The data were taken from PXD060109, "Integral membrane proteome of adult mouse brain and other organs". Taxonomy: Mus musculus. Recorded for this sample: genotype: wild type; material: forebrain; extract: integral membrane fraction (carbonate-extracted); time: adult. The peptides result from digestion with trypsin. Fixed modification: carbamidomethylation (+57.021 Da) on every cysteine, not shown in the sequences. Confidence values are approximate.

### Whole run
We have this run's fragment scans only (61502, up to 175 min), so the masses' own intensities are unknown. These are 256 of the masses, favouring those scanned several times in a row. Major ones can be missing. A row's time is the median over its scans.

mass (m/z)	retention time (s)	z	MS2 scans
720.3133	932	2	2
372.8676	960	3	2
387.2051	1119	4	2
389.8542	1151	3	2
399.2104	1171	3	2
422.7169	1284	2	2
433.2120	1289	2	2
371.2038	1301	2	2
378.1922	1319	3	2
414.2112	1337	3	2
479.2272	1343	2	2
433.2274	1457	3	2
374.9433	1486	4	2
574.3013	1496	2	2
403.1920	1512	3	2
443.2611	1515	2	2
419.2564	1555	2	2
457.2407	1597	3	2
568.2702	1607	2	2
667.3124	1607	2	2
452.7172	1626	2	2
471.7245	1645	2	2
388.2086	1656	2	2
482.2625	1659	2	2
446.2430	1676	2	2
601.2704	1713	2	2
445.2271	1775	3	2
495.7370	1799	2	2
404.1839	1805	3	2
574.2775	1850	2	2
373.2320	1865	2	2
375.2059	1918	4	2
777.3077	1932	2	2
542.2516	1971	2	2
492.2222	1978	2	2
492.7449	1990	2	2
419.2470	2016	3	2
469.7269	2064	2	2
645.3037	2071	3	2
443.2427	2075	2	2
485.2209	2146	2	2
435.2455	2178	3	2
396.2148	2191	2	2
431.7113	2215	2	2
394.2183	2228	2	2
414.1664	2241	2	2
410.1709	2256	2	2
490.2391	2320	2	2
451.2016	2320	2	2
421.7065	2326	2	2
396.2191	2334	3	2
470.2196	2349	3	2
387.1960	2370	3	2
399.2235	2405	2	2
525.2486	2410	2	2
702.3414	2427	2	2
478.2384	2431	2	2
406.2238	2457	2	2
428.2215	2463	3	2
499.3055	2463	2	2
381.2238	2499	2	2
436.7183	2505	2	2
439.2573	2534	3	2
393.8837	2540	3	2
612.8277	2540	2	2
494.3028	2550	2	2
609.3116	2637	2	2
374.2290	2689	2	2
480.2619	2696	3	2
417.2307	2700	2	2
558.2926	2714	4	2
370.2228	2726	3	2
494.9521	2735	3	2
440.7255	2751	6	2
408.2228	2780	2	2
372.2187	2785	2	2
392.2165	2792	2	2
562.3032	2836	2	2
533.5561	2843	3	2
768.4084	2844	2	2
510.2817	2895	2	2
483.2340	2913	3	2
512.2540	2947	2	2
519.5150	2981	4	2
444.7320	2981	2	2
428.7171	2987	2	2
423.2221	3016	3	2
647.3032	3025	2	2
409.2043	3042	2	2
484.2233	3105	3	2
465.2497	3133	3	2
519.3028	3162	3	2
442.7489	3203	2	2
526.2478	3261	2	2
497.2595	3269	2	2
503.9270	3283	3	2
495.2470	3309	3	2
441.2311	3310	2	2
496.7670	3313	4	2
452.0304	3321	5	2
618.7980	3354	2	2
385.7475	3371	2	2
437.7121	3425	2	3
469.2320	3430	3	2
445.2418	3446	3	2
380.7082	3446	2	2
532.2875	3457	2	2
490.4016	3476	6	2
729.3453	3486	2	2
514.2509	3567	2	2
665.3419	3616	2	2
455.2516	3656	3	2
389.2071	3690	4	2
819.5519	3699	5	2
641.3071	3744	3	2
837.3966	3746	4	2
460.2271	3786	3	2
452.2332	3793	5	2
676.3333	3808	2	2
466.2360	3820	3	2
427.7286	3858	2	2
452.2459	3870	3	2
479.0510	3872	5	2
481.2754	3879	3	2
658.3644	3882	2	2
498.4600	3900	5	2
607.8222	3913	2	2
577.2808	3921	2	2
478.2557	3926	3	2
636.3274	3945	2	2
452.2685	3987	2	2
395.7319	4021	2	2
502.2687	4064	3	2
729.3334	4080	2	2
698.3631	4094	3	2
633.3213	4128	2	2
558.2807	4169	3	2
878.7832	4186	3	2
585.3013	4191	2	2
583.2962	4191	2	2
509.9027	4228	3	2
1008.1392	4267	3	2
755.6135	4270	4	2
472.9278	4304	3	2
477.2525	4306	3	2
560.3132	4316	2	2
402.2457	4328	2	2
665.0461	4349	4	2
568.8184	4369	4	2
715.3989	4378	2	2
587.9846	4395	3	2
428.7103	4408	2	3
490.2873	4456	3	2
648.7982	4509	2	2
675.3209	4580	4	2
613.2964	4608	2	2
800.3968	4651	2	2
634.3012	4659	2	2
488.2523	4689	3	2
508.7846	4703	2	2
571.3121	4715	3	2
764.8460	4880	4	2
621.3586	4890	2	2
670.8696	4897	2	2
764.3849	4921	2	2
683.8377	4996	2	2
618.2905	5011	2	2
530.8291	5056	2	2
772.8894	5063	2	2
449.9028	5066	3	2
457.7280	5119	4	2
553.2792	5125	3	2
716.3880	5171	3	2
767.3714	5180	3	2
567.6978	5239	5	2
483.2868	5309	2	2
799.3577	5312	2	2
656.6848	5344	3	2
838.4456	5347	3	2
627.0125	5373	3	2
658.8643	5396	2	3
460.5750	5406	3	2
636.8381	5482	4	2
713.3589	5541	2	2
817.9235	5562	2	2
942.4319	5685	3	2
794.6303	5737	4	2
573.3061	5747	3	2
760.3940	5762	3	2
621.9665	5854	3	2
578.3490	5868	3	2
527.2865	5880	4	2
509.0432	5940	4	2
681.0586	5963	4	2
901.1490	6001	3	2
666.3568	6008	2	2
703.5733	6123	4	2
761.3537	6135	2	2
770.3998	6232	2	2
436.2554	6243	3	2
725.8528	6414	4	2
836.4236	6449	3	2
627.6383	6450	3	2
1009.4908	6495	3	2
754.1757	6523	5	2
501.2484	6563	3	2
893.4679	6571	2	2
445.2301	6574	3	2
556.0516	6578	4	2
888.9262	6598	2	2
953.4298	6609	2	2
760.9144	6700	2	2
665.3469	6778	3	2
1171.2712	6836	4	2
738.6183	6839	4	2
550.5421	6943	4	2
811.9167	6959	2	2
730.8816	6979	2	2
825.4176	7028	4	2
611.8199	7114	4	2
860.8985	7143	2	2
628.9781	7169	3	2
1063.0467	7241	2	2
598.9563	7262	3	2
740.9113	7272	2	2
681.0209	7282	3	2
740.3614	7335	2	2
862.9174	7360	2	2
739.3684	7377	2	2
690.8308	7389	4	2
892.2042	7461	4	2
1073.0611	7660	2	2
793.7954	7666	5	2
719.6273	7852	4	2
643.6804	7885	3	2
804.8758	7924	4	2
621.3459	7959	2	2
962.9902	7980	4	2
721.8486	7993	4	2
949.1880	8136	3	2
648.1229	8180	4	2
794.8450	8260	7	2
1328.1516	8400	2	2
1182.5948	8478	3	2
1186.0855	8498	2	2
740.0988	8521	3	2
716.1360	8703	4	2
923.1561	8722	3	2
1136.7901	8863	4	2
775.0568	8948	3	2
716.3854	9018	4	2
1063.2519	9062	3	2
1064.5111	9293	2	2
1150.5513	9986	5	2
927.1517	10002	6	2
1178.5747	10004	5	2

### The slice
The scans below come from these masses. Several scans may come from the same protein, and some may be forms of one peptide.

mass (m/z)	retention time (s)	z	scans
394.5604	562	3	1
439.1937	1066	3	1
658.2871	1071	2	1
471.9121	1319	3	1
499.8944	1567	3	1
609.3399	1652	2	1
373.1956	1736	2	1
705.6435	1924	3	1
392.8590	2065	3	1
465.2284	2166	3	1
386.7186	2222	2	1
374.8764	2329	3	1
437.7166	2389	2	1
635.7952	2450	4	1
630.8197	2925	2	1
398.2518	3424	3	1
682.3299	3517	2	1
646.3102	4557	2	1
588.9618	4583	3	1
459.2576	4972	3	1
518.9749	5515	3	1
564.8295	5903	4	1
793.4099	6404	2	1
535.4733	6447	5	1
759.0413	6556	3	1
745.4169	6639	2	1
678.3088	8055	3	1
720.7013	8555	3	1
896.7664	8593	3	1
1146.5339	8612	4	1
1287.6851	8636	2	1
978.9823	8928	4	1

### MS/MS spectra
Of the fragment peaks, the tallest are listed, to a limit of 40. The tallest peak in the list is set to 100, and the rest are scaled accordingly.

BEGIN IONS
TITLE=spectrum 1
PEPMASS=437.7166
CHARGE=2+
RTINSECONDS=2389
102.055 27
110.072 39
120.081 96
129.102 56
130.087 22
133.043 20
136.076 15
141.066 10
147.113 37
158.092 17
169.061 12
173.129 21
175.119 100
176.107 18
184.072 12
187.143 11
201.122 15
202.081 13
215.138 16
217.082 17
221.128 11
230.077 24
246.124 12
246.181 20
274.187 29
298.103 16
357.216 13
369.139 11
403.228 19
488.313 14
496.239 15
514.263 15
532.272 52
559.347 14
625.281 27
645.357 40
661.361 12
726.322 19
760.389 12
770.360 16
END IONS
Interpreted peaks:
  102.055 imm E
  158.092 y1-NH3
  175.119 y1
  202.081 a2
  230.077 b2
  274.187 y2
  403.228 y3
  514.263 y4-H2O
  532.272 y4
  645.357 y5
  760.389 y6
Possible identities:
  NDLEEVR - 99%
Source protein: Protein phosphatase 1 regulatory subunit 16A (Ppp1r16a, Q923M0)

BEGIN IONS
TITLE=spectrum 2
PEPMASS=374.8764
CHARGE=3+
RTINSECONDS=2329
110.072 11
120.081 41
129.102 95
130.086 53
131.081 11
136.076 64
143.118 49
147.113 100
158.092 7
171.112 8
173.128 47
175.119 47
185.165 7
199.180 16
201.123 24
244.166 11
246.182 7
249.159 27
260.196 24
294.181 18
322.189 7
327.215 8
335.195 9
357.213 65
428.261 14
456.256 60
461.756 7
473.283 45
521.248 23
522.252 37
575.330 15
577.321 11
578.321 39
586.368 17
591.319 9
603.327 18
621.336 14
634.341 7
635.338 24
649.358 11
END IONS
Interpreted peaks:
  129.102 y1-H2O
  130.086 y1-NH3
  136.076 imm Y
  147.113 y1
  173.128 a2
  201.123 b2
  260.196 y2
  461.756 y7^2
Possible identities:
  SIKENQYIK - 90%
Source protein: Ephrin type-A receptor 5 (Epha5, Q60629)

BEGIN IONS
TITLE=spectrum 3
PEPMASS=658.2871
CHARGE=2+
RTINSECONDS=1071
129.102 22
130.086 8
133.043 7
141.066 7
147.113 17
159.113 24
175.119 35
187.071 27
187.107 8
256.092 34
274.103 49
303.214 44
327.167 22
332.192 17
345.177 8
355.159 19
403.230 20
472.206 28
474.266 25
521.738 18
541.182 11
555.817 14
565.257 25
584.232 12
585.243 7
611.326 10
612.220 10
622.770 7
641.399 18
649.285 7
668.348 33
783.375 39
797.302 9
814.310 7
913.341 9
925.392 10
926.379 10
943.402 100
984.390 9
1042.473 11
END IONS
Interpreted peaks:
  129.102 y1-H2O
  130.086 y1-NH3
  133.043 imm C(cam)
  147.113 y1
  159.113 int SV-CO
  187.071 b2
  187.107 int SV
  256.092 b3-H2O
  274.103 b3
  332.192 y3
  355.159 b4-H2O
  403.230 y4
  472.206 y9^2
  474.266 y5
  521.738 y10^2
  565.257 y11^2
  611.326 y6
  622.770 y12^2
  649.285 precursor-H2O^2
  668.348 y7
  783.375 y8
  913.341 b9
  925.392 y9-H2O
  926.379 y9-NH3
  943.402 y9
  984.390 b10
  1042.473 y10
Possible identities:
  ADSVCDGHAAGQK - 99%
Source protein: Breast carcinoma-amplified sequence 1 homolog (Bcas1, Q80YN3)

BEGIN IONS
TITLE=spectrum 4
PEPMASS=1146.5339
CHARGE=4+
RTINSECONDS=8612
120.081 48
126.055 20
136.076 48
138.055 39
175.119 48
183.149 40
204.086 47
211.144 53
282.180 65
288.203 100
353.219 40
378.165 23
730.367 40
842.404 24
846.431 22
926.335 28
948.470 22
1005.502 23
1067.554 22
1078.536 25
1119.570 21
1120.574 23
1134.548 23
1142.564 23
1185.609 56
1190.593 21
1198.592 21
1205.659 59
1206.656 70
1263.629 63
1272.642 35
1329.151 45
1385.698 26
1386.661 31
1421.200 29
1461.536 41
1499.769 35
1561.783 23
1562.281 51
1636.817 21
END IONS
Interpreted peaks:
  120.081 imm F
  136.076 imm Y
  175.119 y1
  183.149 int LP-CO
  211.144 int LP
  282.180 int PLA
  288.203 y2
  353.219 int PLAA
  378.165 b3
  846.431 y7
  926.335 b8
  948.470 y17^2
  1078.536 y19^2
  1142.564 y20^2
  1185.609 y10
  1263.629 y22^2
  1272.642 y11
  1329.151 y23^2
  1385.698 y24^2
  1421.200 y25^2
  1461.536 b12
  1499.769 y14
  1561.783 y28^2
  1562.281 y28^2+i
  1636.817 y15
Possible identities:
  VYDACMDAFDCLPLAALMNQQFLCVHGGLSPEINTLDDIR - 90%
Source protein: Protein phosphatase 3 catalytic subunit alpha (Ppp3ca, P63328)

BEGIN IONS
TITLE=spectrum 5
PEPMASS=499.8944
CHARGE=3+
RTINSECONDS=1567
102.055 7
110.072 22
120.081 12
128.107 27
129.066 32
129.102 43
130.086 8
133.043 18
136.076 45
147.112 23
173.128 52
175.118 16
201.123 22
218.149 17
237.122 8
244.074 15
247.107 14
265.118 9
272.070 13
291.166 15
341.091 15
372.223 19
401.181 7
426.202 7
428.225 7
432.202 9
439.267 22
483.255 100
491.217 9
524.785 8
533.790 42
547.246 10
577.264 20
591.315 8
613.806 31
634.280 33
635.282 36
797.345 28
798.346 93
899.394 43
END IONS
Interpreted peaks:
  110.072 imm H
  129.102 y1-H2O
  130.086 y1-NH3
  133.043 imm C(cam)
  147.112 y1
  244.074 a2
  272.070 b2
  291.166 y3
  428.225 y4
  524.785 y10-H2O^2
  533.790 y10^2
  613.806 y11^2
Possible identities:
  [Gln->pyro-Glu]-QCCGTRPQVHSGK - 90%
Source protein: Proton-coupled zinc antiporter SLC30A1 (Slc30a1, Q60738)

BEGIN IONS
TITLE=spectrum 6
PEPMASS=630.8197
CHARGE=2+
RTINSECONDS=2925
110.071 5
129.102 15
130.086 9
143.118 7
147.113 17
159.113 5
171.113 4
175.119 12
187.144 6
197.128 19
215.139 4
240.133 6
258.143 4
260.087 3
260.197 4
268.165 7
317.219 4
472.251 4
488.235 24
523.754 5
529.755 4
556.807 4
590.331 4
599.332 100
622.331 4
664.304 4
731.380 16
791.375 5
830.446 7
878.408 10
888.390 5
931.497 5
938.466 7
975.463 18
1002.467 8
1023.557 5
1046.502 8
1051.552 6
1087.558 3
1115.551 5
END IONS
Interpreted peaks:
  129.102 y1-H2O
  130.086 y1-NH3
  147.113 y1
  187.144 a2
  197.128 b2-H2O
  215.139 b2
  258.143 y2-H2O
  268.165 b3-H2O
  488.235 y9^2
  523.754 y10^2
  791.375 y7
  878.408 y8
  975.463 y9
  1046.502 y10
Possible identities:
  LTAPSEEASVEK - 90%
Source protein: Protein phosphatase 1 regulatory subunit 16A (Ppp1r16a, Q923M0)

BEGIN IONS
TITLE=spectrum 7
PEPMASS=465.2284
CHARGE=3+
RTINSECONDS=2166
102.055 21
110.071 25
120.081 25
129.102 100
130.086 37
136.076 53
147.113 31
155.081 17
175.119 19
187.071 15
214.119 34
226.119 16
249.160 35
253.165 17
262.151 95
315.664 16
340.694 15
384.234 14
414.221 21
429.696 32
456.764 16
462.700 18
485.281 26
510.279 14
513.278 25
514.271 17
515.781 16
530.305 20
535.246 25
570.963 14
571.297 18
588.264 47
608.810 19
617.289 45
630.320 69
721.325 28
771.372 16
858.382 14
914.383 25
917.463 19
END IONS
Interpreted peaks:
  102.055 imm E
  120.081 imm F
  175.119 y1
  315.664 y5^2
  630.320 y5
Possible identities:
  SDKANFTPQETR - 60%
  anything else - 40%
Source protein: Breast carcinoma-amplified sequence 1 homolog (Bcas1, Q80YN3), if the peptide is right

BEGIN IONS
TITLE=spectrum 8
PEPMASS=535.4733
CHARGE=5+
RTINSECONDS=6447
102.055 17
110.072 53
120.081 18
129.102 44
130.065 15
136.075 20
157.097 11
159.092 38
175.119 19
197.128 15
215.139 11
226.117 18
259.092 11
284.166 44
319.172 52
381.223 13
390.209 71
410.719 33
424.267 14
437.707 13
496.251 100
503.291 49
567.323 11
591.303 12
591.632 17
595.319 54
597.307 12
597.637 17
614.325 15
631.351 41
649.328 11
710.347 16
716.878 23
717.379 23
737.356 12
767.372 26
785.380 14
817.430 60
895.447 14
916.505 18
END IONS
Interpreted peaks:
  102.055 a1
  110.072 imm H
  129.102 int GV-CO
  157.097 int GV
  159.092 imm W
  175.119 y1
  215.139 a2
  259.092 int EE
  319.172 y3
  381.223 b3-H2O
  390.209 y4
  496.251 b4-H2O
  503.291 y5
  595.319 b5-H2O
  597.307 y15^3
  597.637 y15^3+i
  614.325 y6-NH3
  631.351 y6
  649.328 y17^3
  710.347 b6-H2O
  716.878 y12^2
  717.379 y12^2+i
  767.372 b7-H2O
  785.380 b7
  817.430 y7
  895.447 y15^2
  916.505 y8
Possible identities:
  ELRDVDGVEEVHELHVWQLAGSR - 99%
Source protein: Proton-coupled zinc antiporter SLC30A1 (Slc30a1, Q60738)

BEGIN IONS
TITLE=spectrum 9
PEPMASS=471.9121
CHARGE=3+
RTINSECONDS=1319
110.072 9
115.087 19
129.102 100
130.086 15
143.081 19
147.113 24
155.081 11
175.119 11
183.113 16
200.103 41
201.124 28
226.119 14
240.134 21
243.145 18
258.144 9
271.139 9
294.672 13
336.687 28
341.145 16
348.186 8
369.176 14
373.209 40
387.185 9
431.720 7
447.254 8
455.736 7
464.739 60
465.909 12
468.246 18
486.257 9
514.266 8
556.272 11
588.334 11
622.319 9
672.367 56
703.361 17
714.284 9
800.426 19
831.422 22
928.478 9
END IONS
Interpreted peaks:
  129.102 y1-H2O
  130.086 y1-NH3
  147.113 y1
  155.081 int PG
  226.119 int PGA
  240.134 b2-H2O
  258.144 b2
  294.672 y5^2
  341.145 int PGAD
  369.176 b3-H2O
  373.209 y3
  387.185 b3
  455.736 y9-H2O^2
  464.739 y9^2
  465.909 precursor-H2O^3
  468.246 b4-H2O
  486.257 b4
  556.272 int PGADSK
  588.334 y5
  622.319 b6-H2O
  703.361 y6
  831.422 y8
  928.478 y9
Possible identities:
  EKEVPGADSKPEK - 99%
Source protein: Adhesion G protein-coupled receptor B1 (Adgrb1, Q3UHD1)
Probable co-eluting peptide: AAGAPQVNSK (2+), giving b2 143.081, b3 200.103, b4 271.139, y3 348.186, y4 447.254, y6 672.367, y8 800.426

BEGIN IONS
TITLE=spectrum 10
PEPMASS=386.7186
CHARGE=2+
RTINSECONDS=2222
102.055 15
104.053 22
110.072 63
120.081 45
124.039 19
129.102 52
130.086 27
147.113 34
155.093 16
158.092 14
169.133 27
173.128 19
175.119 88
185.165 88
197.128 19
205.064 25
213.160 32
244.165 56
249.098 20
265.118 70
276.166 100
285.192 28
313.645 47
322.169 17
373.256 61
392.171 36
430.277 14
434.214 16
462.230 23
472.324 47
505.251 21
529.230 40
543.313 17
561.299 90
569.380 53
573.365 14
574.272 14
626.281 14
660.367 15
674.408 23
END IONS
Interpreted peaks:
  158.092 y1-NH3
  175.119 y1
  430.277 y4
Possible identities:
  LGGDAALR - 60%
  anything else - 40%
Source protein: Uncharacterized protein (Q8BZG3), if the peptide is right

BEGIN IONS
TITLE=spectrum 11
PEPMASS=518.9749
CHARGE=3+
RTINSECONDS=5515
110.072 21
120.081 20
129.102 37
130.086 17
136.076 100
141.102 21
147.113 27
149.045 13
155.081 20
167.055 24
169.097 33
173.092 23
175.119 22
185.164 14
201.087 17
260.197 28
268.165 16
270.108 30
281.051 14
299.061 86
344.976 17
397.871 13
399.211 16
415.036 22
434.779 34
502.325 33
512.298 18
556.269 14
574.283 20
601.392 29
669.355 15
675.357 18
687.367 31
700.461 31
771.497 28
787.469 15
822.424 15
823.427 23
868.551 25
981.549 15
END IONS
Interpreted peaks:
  129.102 y1-H2O
  130.086 y1-NH3
  147.113 y1
  260.197 y2
  268.165 int PAV
  434.779 y8^2
  502.325 y4
  556.269 b6-H2O
  574.283 b6
  601.392 y5
  669.355 b7-H2O
  687.367 b7
  700.461 y6
  771.497 y7
  868.551 y8
Possible identities:
  TKAEGSLPAVVIEIK - 99%
Source protein: Proton-coupled zinc antiporter SLC30A1 (Slc30a1, Q60738)

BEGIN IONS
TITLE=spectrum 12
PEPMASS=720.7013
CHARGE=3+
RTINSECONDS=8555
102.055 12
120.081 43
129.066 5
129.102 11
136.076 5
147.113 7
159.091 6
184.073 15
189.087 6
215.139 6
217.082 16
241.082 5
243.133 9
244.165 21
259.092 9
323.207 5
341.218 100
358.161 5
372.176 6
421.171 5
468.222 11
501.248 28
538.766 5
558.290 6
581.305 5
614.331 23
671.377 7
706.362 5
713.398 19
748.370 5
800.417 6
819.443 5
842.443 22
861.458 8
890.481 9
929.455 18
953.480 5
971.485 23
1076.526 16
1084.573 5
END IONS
Interpreted peaks:
  102.055 imm E
  120.081 imm F
  129.102 y1-H2O
  147.113 y1
  189.087 a2
  215.139 int IE-CO
  217.082 b2
  241.082 int EE-H2O
  243.133 int IE
  244.165 y2
  259.092 int EE
  323.207 y3-H2O
  341.218 y3
  358.161 int EEV
  372.176 int IEE
  501.248 y4
  538.766 b9^2
  558.290 b5
  614.331 y5
  671.377 b6
  713.398 y6
  800.417 b7
  842.443 y7
  929.455 b8
  953.480 y8-H2O
  971.485 y8
  1076.526 b9
  1084.573 y9
Possible identities:
  TDVNKIEEFLEEVLCPPK - 99%
Source protein: Chloride intracellular channel protein 4 (Clic4, Q9QYB1)

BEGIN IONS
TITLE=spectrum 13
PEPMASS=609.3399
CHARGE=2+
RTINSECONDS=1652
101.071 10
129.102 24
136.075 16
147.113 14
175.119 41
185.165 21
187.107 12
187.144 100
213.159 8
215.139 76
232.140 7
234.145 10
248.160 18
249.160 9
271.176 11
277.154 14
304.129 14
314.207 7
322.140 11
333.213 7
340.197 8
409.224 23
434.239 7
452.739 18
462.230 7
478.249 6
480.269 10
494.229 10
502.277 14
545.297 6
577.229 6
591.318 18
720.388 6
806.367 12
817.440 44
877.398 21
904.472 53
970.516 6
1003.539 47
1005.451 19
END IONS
Interpreted peaks:
  129.102 y1-H2O
  147.113 y1
  185.165 int LV-CO
  187.107 int VS
  187.144 a2
  213.159 int LV
  215.139 b2
  248.160 y2
  314.207 b3
  340.197 int PNK
  409.224 y7^2
  452.739 y8^2
  478.249 y4
  502.277 y9^2
  720.388 y6
  817.440 y7
  904.472 y8
  970.516 b9
  1003.539 y9
Possible identities:
  TLVSPNKTETK - 99%
Source protein: Breast carcinoma-amplified sequence 1 homolog (Bcas1, Q80YN3)

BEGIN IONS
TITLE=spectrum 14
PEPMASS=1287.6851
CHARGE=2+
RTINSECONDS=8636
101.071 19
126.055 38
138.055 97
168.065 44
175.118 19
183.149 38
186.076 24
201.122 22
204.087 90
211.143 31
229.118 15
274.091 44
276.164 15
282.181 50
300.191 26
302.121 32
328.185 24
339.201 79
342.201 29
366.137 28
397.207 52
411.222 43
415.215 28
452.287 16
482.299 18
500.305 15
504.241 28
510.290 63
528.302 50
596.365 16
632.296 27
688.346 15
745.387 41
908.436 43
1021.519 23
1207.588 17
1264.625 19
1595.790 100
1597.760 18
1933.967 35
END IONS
Interpreted peaks:
  101.071 imm Q
  201.122 b2
  282.181 b3-H2O
  300.191 b3
  328.185 int VLD
  339.201 int PLQ
  342.201 int LDL
  415.215 int SVLD
  452.287 int LPLQ
  500.305 a5
  504.241 y4
  510.290 b5-H2O
  528.302 b5
  632.296 y5
  688.346 int PFSGWL
  745.387 y6
  908.436 y7
  1021.519 y8
  1207.588 y9
  1264.625 y10
  1595.790 y13
  1933.967 y16
Possible identities:
  LSVLDLPLQPFSGWLYLQDQNK - 99%
Source protein: Synaptotagmin-12 (Syt12, Q920N7)

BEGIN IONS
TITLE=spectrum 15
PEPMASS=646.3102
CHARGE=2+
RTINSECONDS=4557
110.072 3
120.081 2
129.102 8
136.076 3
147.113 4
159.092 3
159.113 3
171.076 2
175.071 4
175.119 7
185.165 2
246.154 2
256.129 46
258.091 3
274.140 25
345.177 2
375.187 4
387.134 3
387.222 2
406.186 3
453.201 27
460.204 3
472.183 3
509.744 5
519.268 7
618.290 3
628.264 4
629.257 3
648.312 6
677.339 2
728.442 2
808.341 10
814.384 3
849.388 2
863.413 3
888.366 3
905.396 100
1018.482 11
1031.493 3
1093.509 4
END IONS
Interpreted peaks:
  175.071 b2
  175.119 y1
  256.129 b3-H2O
  258.091 int PC
  274.140 b3
  387.134 int PCE
  387.222 b4
  406.186 y3
  453.201 y7^2
  509.744 y8^2
  519.268 y4
  648.312 y5
  808.341 y6
  888.366 y7-NH3
  905.396 y7
  1018.482 y8
Possible identities:
  SSVLPCELACR - 99%
Source protein: Proton-coupled zinc antiporter SLC30A1 (Slc30a1, Q60738)

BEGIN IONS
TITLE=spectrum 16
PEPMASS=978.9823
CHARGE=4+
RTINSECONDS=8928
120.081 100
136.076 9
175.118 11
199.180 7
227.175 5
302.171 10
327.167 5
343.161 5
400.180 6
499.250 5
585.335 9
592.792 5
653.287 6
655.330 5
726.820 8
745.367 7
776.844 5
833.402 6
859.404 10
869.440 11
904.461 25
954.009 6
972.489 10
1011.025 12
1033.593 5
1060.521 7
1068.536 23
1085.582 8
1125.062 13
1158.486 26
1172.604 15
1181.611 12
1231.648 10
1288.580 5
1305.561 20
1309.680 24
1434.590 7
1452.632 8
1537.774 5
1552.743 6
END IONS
Interpreted peaks:
  120.081 imm F
  175.118 y1
  199.180 int LL-CO
  227.175 int LL
  343.161 int INN[Deamidated]
  400.180 int GINN[Deamidated]
  585.335 y5
  655.330 y11^2
  745.367 y6
  859.404 y7
  904.461 y16^2
  954.009 y17^2
  972.489 y8
  1011.025 y18^2
  1068.536 y19^2
  1085.582 y9
  1125.062 y20^2
  1158.486 b12
  1172.604 y10
  1181.611 y21^2
  1305.561 b13
  1309.680 y11
  1434.590 b14-H2O
  1452.632 b14
Possible identities:
  TGVGINN[Deamidated]GDDVDFFVLLDNVAAEQVHSLLNCPALER - 70%
  TGVGIN[Deamidated]NGDDVDFFVLLDNVAAEQVHSLLNCPALER - 15%
  anything else - 15%
These differ only in where the modification sits.
Source protein: Lysophosphatidic acid phosphatase type 6 (Acp6, Q8BP40)

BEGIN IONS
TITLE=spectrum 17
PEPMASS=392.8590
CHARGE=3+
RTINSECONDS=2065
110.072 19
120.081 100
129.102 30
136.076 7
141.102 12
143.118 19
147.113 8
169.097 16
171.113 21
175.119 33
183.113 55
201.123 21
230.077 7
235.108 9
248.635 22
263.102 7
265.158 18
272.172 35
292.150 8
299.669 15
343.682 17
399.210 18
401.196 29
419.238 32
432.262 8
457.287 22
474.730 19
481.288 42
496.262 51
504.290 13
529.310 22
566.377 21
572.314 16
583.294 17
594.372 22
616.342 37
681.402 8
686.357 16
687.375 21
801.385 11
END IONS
Interpreted peaks:
  120.081 imm F
  175.119 y1
  201.123 a2
  272.172 y2
  343.682 y6^2
  401.196 y7^2
  457.287 y4
  474.730 y8^2
  572.314 y5
  686.357 y6
  801.385 y7
Possible identities:
  EVFDNDGKPR - 99%
Source protein: Protein phosphatase 3 catalytic subunit alpha (Ppp3ca, P63328)
Probable co-eluting peptide: RPGIGLSPSHR (3+), giving y3 399.210, b5 481.288, y4 496.262, y5 583.294, b6 594.372, b7 681.402

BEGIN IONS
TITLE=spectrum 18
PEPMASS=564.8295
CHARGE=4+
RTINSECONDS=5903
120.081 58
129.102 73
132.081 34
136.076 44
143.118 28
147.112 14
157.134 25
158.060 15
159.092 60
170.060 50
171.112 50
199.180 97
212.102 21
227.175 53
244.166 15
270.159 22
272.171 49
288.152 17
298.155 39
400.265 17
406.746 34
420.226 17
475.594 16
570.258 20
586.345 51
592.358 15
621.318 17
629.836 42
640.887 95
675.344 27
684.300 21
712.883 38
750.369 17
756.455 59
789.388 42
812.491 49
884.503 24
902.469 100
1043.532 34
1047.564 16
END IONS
Interpreted peaks:
  129.102 y1-H2O
  136.076 imm Y
  147.112 y1
  157.134 a2
  244.166 y2
  592.358 y11^2
  640.887 y12^2
  750.369 b7
Possible identities:
  ALDTSYVILPTATATLRPKPK - 90%
Source protein: Adhesion G protein-coupled receptor B1 (Adgrb1, Q3UHD1)
Probable co-eluting peptide: WKPPM[Oxidation]IDNPNYQGIWKPR (4+), giving y2 272.171, y3 400.265, y4 586.345, y6 756.455, y7 884.503

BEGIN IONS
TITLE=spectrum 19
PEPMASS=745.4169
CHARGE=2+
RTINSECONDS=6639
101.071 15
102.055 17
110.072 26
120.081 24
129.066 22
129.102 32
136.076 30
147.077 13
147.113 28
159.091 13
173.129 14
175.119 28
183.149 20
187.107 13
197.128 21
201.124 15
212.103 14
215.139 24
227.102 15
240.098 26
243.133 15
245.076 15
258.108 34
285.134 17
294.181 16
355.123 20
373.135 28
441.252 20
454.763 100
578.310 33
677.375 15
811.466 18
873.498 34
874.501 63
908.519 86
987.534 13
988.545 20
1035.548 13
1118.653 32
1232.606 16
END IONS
Interpreted peaks:
  102.055 a1
  175.119 y1
  215.139 a2
  243.133 b2
  454.763 y8^2
  811.466 y7
  908.519 y8
  1118.653 y10
Possible identities:
  ELEPLPPSPLELR - 90%
Source protein: Adhesion G protein-coupled receptor B1 (Adgrb1, Q3UHD1)

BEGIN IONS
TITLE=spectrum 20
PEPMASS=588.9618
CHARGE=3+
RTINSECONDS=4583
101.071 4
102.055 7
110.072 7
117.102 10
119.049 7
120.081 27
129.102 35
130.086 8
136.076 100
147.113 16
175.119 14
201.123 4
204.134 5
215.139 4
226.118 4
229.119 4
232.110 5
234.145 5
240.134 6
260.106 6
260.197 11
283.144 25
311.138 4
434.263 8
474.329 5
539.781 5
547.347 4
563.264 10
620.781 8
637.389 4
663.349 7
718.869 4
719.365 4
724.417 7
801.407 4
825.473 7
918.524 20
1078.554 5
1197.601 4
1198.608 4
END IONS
Interpreted peaks:
  101.071 imm Q
  102.055 imm E
  120.081 imm F
  129.102 y1-H2O
  130.086 y1-NH3
  136.076 imm Y
  147.113 y1
  215.139 int TI
  260.197 y2
  283.144 a2
  311.138 b2
  474.329 y4
  637.389 y5
  663.349 y11^2
  718.869 y12-H2O^2
  719.365 y12-NH3^2
  724.417 y6
  801.407 y13^2
  825.473 y7
  1197.601 y10
  1198.608 y10+i
Possible identities:
  YFEKDQETSYTIIK - 99%
Source protein: Ephrin type-A receptor 5 (Epha5, Q60629)

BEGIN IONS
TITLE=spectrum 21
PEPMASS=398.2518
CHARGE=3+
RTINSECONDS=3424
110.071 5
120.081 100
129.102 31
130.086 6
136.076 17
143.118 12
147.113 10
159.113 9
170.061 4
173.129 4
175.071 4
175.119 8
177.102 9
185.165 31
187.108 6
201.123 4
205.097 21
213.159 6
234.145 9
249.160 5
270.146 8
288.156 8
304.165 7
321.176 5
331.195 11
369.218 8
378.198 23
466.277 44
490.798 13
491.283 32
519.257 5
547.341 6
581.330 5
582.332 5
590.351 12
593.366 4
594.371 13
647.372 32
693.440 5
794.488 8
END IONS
Interpreted peaks:
  175.119 y1
  185.165 a2
  213.159 b2
  270.146 int SVT-H2O
  288.156 int SVT
  466.277 y4
  490.798 y9^2
  547.341 y10^2
  594.371 y5
  693.440 y6
  794.488 y7
Possible identities:
  VISVTVKPPPR - 99%
Source protein: Adhesion G protein-coupled receptor B1 (Adgrb1, Q3UHD1)
Probable co-eluting peptide: FGVLGSSK (2+), giving y1 147.113, b2 205.097, y2 234.145, b3 304.165, y3 321.176, y4 378.198, y5 491.283, y6 590.351, y7 647.372

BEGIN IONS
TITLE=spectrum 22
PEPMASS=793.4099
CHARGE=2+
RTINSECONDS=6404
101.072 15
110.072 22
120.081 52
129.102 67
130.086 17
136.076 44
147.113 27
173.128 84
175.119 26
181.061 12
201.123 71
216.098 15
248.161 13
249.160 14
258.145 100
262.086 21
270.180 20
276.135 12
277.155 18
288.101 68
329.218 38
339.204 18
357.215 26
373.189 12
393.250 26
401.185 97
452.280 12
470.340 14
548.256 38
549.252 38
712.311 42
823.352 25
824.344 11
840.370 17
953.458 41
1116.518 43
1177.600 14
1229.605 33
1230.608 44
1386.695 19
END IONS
Interpreted peaks:
  101.072 imm Q
  129.102 y1-H2O
  130.086 y1-NH3
  136.076 imm Y
  147.113 y1
  173.128 a2
  201.123 b2
  248.161 y2
  249.160 int LY-CO
  258.145 b3
  270.180 int LGV
  277.155 int LY
  329.218 a4
  339.204 b4-H2O
  357.215 b4
  549.252 y5
  712.311 y6
  823.352 y7-NH3
  840.370 y7
  953.458 y8
  1116.518 y9
  1229.605 y10
  1230.608 y10+i
Possible identities:
  SLGVLYLQYGDETK - 99%
Source protein: Sickle tail protein (Skt, A2AQ25)

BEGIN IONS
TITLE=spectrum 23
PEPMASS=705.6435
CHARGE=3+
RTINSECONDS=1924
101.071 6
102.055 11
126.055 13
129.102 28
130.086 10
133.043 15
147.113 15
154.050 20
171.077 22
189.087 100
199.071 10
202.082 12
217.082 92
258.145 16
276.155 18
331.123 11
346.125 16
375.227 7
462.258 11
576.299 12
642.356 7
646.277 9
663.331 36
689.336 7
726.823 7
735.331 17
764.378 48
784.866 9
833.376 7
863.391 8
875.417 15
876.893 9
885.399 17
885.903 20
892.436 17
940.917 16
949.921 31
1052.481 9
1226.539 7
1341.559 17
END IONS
Interpreted peaks:
  101.071 imm Q
  102.055 imm E
  129.102 y1-H2O
  130.086 y1-NH3
  133.043 imm C(cam)
  147.113 y1
  189.087 a2
  199.071 b2-H2O
  202.082 int SN
  217.082 b2
  258.145 y2-H2O
  276.155 y2
  331.123 int ESN
  346.125 b3
  375.227 y3
  462.258 y4
  576.299 y5
  663.331 y6
  726.823 y13-NH3^2
  735.331 y13^2
  764.378 y7
  784.866 y14^2
  833.376 y15-NH3^2
  875.417 y8-NH3
  876.893 y16-NH3^2
  885.399 y16^2
  885.903 y16^2+i
  892.436 y8
  940.917 y17-H2O^2
  949.921 y17^2
  1226.539 y11
  1341.559 y12
Possible identities:
  SEESNVKDSSCQTSNSVEK - 99%
Source protein: Breast carcinoma-amplified sequence 1 homolog (Bcas1, Q80YN3)

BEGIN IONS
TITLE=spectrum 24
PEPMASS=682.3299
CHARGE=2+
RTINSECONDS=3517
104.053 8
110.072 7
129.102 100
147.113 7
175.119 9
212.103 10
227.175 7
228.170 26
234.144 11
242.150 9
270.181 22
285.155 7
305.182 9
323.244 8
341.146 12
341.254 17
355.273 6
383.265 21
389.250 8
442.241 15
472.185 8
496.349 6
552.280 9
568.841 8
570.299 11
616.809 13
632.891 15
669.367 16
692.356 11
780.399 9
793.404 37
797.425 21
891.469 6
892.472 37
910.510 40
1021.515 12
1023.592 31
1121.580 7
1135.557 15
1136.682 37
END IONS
Interpreted peaks:
  104.053 imm M
  175.119 y1
  341.146 int PNE
  389.250 y3
  472.185 b4
  616.809 y11^2
  692.356 y6
  793.404 y7
  892.472 y8
  1021.515 y9
  1135.557 y10
Possible identities:
  MPNEVTSTDTIR - 99%
Source protein: Sickle tail protein (Skt, A2AQ25)

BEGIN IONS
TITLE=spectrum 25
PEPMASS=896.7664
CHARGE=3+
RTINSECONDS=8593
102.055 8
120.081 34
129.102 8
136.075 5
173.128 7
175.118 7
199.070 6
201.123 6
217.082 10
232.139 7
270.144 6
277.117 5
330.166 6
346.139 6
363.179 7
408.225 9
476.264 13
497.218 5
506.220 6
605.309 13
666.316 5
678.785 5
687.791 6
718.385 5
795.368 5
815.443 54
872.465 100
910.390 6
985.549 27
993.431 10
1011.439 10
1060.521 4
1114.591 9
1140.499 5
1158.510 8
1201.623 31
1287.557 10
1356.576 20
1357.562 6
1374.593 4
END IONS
Interpreted peaks:
  102.055 imm E
  120.081 imm F
  173.128 int LS-CO
  175.118 y1
  199.070 int DT-H2O
  201.123 int LS
  217.082 int DT
  232.139 y2
  277.117 b5^2
  330.166 int SIE
  363.179 y3
  408.225 y7^2
  476.264 y4
  497.218 b9-H2O^2
  506.220 b9^2
  605.309 y5
  666.316 b6
  678.785 b12-H2O^2
  687.791 b12^2
  718.385 y6
  795.368 b7
  815.443 y7
  872.465 y8
  910.390 b8
  985.549 y9
  993.431 b9-H2O
  1011.439 b9
  1060.521 b10-H3PO4
  1114.591 y10
  1140.499 b10-H2O
  1158.510 b10
  1201.623 y11
  1287.557 b11
  1356.576 b12-H2O
  1357.562 b12-NH3
  1374.593 b12
Possible identities:
  KGS[Phospho]LSIEDTFESISELGPLELMGR - 55%
  KGSLS[Phospho]IEDTFESISELGPLELMGR - 40%
These differ only in where the modification sits.
Source protein: Synaptotagmin-12 (Syt12, Q920N7)

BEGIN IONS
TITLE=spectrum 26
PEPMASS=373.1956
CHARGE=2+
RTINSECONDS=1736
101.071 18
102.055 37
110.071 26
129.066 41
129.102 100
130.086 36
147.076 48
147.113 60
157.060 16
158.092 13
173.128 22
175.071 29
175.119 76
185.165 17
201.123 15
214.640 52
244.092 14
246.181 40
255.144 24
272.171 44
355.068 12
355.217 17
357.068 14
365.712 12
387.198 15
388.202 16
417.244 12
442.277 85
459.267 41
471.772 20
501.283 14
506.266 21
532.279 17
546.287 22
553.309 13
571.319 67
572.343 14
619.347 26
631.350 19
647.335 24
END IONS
Interpreted peaks:
  102.055 imm E
  147.076 a2
  157.060 b2-H2O
  158.092 y1-NH3
  175.071 b2
  175.119 y1
  255.144 y2-NH3
  272.171 y2
  442.277 y4
  553.309 y5-H2O
  571.319 y5
Possible identities:
  SSEGIPR - 98%
Source protein: Breast carcinoma-amplified sequence 1 homolog (Bcas1, Q80YN3)

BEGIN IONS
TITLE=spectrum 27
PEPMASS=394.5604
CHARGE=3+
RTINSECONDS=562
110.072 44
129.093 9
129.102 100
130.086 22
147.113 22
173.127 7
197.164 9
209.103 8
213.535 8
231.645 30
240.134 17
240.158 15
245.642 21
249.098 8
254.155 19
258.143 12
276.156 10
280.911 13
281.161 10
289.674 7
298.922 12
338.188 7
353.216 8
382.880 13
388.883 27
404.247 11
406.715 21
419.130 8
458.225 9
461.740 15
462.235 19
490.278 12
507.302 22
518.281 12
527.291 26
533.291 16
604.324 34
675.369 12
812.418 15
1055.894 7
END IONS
Interpreted peaks:
  110.072 imm H
  129.102 y1-H2O
  130.086 y1-NH3
  147.113 y1
  209.103 int HA
  245.642 b4-NH3^2
  254.155 b4^2
  258.143 y2-H2O
  276.156 y2
  281.161 b5-NH3^2
  289.674 b5^2
  338.188 y6^2
  353.216 b3-NH3
  388.883 precursor-NH3^3
  404.247 y3
  406.715 y7^2
  458.225 int AEKE
  461.740 y8-H2O^2
  462.235 y8-NH3^2
  490.278 b4-NH3
  507.302 b4
  518.281 b9^2
  527.291 y9^2
  533.291 y4
  604.324 y5
  675.369 y6
  812.418 y7
Possible identities:
  KLQHAAEKEK - 99%
Source protein: Adhesion G protein-coupled receptor B1 (Adgrb1, Q3UHD1)

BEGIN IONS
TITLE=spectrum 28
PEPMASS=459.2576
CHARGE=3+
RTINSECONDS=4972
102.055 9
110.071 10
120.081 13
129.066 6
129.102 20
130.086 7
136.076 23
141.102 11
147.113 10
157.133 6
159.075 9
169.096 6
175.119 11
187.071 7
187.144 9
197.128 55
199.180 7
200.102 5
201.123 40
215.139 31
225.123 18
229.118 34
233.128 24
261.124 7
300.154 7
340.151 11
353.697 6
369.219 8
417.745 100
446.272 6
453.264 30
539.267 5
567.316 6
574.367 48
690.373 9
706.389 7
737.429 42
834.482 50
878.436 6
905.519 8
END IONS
Interpreted peaks:
  102.055 a1
  129.102 y1-H2O
  130.086 y1-NH3
  136.076 imm Y
  141.102 int AP-CO
  147.113 y1
  159.075 int GT
  169.096 int AP
  201.123 int LD-CO
  215.139 a2
  225.123 b2-H2O
  229.118 int LD
  233.128 int PY-CO
  261.124 int PY
  300.154 int DLA
  340.151 b3-H2O
  369.219 y6^2
  417.745 y7^2
  453.264 y8^2
  567.316 y10^2
  574.367 y5
  737.429 y6
  834.482 y7
  905.519 y8
Possible identities:
  ELDLAPYGTLRK - 99%
Source protein: Synaptotagmin-12 (Syt12, Q920N7)

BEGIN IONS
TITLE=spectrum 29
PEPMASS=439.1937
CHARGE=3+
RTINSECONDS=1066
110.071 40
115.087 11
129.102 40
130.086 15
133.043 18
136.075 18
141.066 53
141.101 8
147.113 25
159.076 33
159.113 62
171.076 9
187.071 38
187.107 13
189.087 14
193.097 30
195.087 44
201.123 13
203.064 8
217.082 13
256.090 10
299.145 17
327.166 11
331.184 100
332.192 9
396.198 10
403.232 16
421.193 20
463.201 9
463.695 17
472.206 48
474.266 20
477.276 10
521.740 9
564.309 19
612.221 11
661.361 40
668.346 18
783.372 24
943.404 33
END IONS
Same neutral mass as scan 3, in a different charge state and at about the same time. Recurring here: scan 3's y3, y4, y5, y7, y8, y9, y9^2 and y10^2.
Interpreted peaks:
  110.071 imm H
  129.102 y1-H2O
  130.086 y1-NH3
  133.043 imm C(cam)
  147.113 y1
  159.076 a2
  187.071 b2
  256.090 b3-H2O
  332.192 y3
  403.232 y4
  463.201 y9-H2O^2
  463.695 y9-NH3^2
  472.206 y9^2
  474.266 y5
  521.740 y10^2
  668.346 y7
  783.372 y8
  943.404 y9
Possible identities:
  ADSVCDGHAAGQK - 99%
Source protein: Breast carcinoma-amplified sequence 1 homolog (Bcas1, Q80YN3)

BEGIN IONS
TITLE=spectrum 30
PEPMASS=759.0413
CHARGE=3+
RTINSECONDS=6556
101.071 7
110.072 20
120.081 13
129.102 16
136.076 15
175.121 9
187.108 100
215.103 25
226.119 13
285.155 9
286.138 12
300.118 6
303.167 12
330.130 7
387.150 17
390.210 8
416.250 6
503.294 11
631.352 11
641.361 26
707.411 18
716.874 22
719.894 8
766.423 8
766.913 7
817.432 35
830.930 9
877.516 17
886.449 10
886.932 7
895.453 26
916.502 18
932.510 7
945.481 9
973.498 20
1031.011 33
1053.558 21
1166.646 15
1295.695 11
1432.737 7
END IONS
Compared with scan 8, the neutral mass is about 398.23 Da lighter. Recurring here: that scan's y1, y4, y5, y6, y7, y8, y12^2 and y15^2. Shifted by that mass: that scan's b7 to 387.150 (b4 here).
Interpreted peaks:
  101.071 imm Q
  110.072 imm H
  175.121 y1
  187.108 a2
  215.103 b2
  286.138 int GVE
  330.130 b3
  387.150 b4
  390.210 y4
  503.294 y5
  631.352 y6
  716.874 y12^2
  817.432 y7
  830.930 y14^2
  886.449 y15-H2O^2
  895.453 y15^2
  916.502 y8
  973.498 y17^2
  1031.011 y18^2
  1053.558 y9
  1166.646 y10
  1295.695 y11
  1432.737 y12
Possible identities:
  DVDGVEEVHELHVWQLAGSR - 99%
Source protein: Proton-coupled zinc antiporter SLC30A1 (Slc30a1, Q60738)

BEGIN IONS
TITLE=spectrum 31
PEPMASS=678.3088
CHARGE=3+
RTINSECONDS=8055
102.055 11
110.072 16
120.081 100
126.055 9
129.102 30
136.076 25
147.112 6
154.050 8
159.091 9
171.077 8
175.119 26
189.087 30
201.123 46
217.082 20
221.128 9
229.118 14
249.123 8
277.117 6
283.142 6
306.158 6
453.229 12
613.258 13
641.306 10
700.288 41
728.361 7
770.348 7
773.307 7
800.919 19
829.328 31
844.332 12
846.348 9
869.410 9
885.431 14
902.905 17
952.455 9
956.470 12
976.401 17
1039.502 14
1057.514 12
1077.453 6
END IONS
Interpreted peaks:
  102.055 imm E
  120.081 imm F
  175.119 y1
  189.087 int ES-CO
  201.123 a2
  217.082 int ES
  221.128 int TF-CO
  229.118 b2
  249.123 int TF
  277.117 int FE
  306.158 y2
  453.229 y3
  613.258 y4
  700.288 y5
  829.328 y6
  885.431 b7
  902.905 y14^2
  956.470 b8
  976.401 y7
  1039.502 b9-H2O
  1057.514 b9
  1077.453 y8
Possible identities:
  DLLEREEATFESCFMR - 99%
Source protein: Synaptotagmin-12 (Syt12, Q920N7)

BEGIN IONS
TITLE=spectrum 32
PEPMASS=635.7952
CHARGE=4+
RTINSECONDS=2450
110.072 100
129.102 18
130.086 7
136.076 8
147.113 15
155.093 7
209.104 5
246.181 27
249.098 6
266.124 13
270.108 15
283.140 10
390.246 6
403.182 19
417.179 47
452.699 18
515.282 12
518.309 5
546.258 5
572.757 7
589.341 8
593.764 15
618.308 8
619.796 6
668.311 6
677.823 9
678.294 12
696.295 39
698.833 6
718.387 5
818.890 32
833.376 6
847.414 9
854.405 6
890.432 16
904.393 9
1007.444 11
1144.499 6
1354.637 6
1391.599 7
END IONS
Interpreted peaks:
  110.072 imm H
  129.102 y1-H2O
  130.086 y1-NH3
  147.113 y1
  209.104 int AH
  246.181 y2
  249.098 b2-NH3
  266.124 b2
  270.108 int PGD
  283.140 int PGQ
  417.179 b7^2
  452.699 b8^2
  515.282 y5
  546.258 y16^3
  572.757 y11^2
  593.764 b11^2
  677.823 y13^2
  696.295 b6
  698.833 b13^2
  818.890 y16^2
  847.414 y9
  854.405 y17^2
  904.393 b8
  1007.444 y10
  1144.499 y11
  1354.637 y13
Possible identities:
  HQEETAHAPGQPLHCSTGSPGDVK - 90%
Source protein: Sickle tail protein (Skt, A2AQ25)

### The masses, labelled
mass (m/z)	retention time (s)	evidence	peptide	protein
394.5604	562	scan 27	KLQHAAEKEK	Adgrb1
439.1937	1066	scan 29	ADSVCDGHAAGQK	Bcas1
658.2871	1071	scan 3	ADSVCDGHAAGQK	Bcas1
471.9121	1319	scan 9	EKEVPGADSKPEK	Adgrb1
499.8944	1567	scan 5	[Gln->pyro-Glu]-QCCGTRPQVHSGK	Slc30a1
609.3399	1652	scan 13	TLVSPNKTETK	Bcas1
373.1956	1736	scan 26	SSEGIPR	Bcas1
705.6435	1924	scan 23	SEESNVKDSSCQTSNSVEK	Bcas1
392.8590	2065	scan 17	EVFDNDGKPR	Ppp3ca
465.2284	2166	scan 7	SDKANFTPQETR (uncertain)	Bcas1, if the peptide is right
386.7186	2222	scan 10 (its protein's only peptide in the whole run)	LGGDAALR (uncertain)	Uncharacterized protein (Q8BZG3), if the peptide is right (rests on one peptide)
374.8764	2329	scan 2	SIKENQYIK	Epha5
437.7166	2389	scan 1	NDLEEVR	Ppp1r16a
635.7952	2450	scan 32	HQEETAHAPGQPLHCSTGSPGDVK	Skt
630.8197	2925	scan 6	LTAPSEEASVEK	Ppp1r16a
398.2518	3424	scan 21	VISVTVKPPPR	Adgrb1
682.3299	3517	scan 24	MPNEVTSTDTIR	Skt
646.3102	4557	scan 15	SSVLPCELACR	Slc30a1
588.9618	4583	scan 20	YFEKDQETSYTIIK	Epha5
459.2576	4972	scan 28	ELDLAPYGTLRK	Syt12
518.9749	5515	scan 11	TKAEGSLPAVVIEIK	Slc30a1
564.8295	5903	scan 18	ALDTSYVILPTATATLRPKPK	Adgrb1
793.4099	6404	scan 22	SLGVLYLQYGDETK	Skt
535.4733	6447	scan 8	ELRDVDGVEEVHELHVWQLAGSR	Slc30a1
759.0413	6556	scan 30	DVDGVEEVHELHVWQLAGSR	Slc30a1
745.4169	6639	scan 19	ELEPLPPSPLELR	Adgrb1
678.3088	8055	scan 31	DLLEREEATFESCFMR	Syt12
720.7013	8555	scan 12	TDVNKIEEFLEEVLCPPK	Clic4
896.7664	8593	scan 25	KGS[Phospho]LSIEDTFESISELGPLELMGR (site uncertain)	Syt12
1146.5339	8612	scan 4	VYDACMDAFDCLPLAALMNQQFLCVHGGLSPEINTLDDIR	Ppp3ca
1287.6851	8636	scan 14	LSVLDLPLQPFSGWLYLQDQNK	Syt12
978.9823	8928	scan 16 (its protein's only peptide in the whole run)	TGVGINN[Deamidated]GDDVDFFVLLDNVAAEQVHSLLNCPALER (site uncertain)	Acp6 (rests on one peptide)

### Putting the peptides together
- Scans 1 and 6: 2 peptides of Protein phosphatase 1 regulatory subunit 16A (Ppp1r16a, Q923M0). These scans cover residues 82-88 and 506-517 of its 524 residues.
- Scans 2 and 20: 2 peptides of Ephrin type-A receptor 5 (Epha5, Q60629). These scans cover residues 167-175 and 344-357 of its 876 residues.
- Scans 3, 13, 23, 26 and 29: 4 peptides of Breast carcinoma-amplified sequence 1 homolog (Bcas1, Q80YN3). These scans cover residues 293-303, 314-326 and 497-522 of its 633 residues. Scan 7 may belong here too.
- Scans 4 and 17: 2 peptides of Protein phosphatase 3 catalytic subunit alpha (Ppp3ca, P63328). These scans cover residues 33-42 and 174-213 of its 521 residues.
- Scans 5, 8, 11, 15 and 30: 5 peptides of Proton-coupled zinc antiporter SLC30A1 (Slc30a1, Q60738). These scans cover residues 354-376, 423-433, 440-452 and 478-492 of its 503 residues.
- Scans 9, 18, 19, 21 and 27: 5 peptides of Adhesion G protein-coupled receptor B1 (Adgrb1, Q3UHD1). These scans cover residues 852-862, 1338-1358, 1500-1520 and 1545-1557 of its 1582 residues.
- Scans 14, 25, 28 and 31: 4 peptides of Synaptotagmin-12 (Syt12, Q920N7). These scans cover residues 95-130, 178-193 and 258-279 of its 421 residues.
- Scans 22, 24 and 32: 3 peptides of Sickle tail protein (Skt, A2AQ25). These scans cover residues 183-196, 200-211 and 851-874 of its 1946 residues.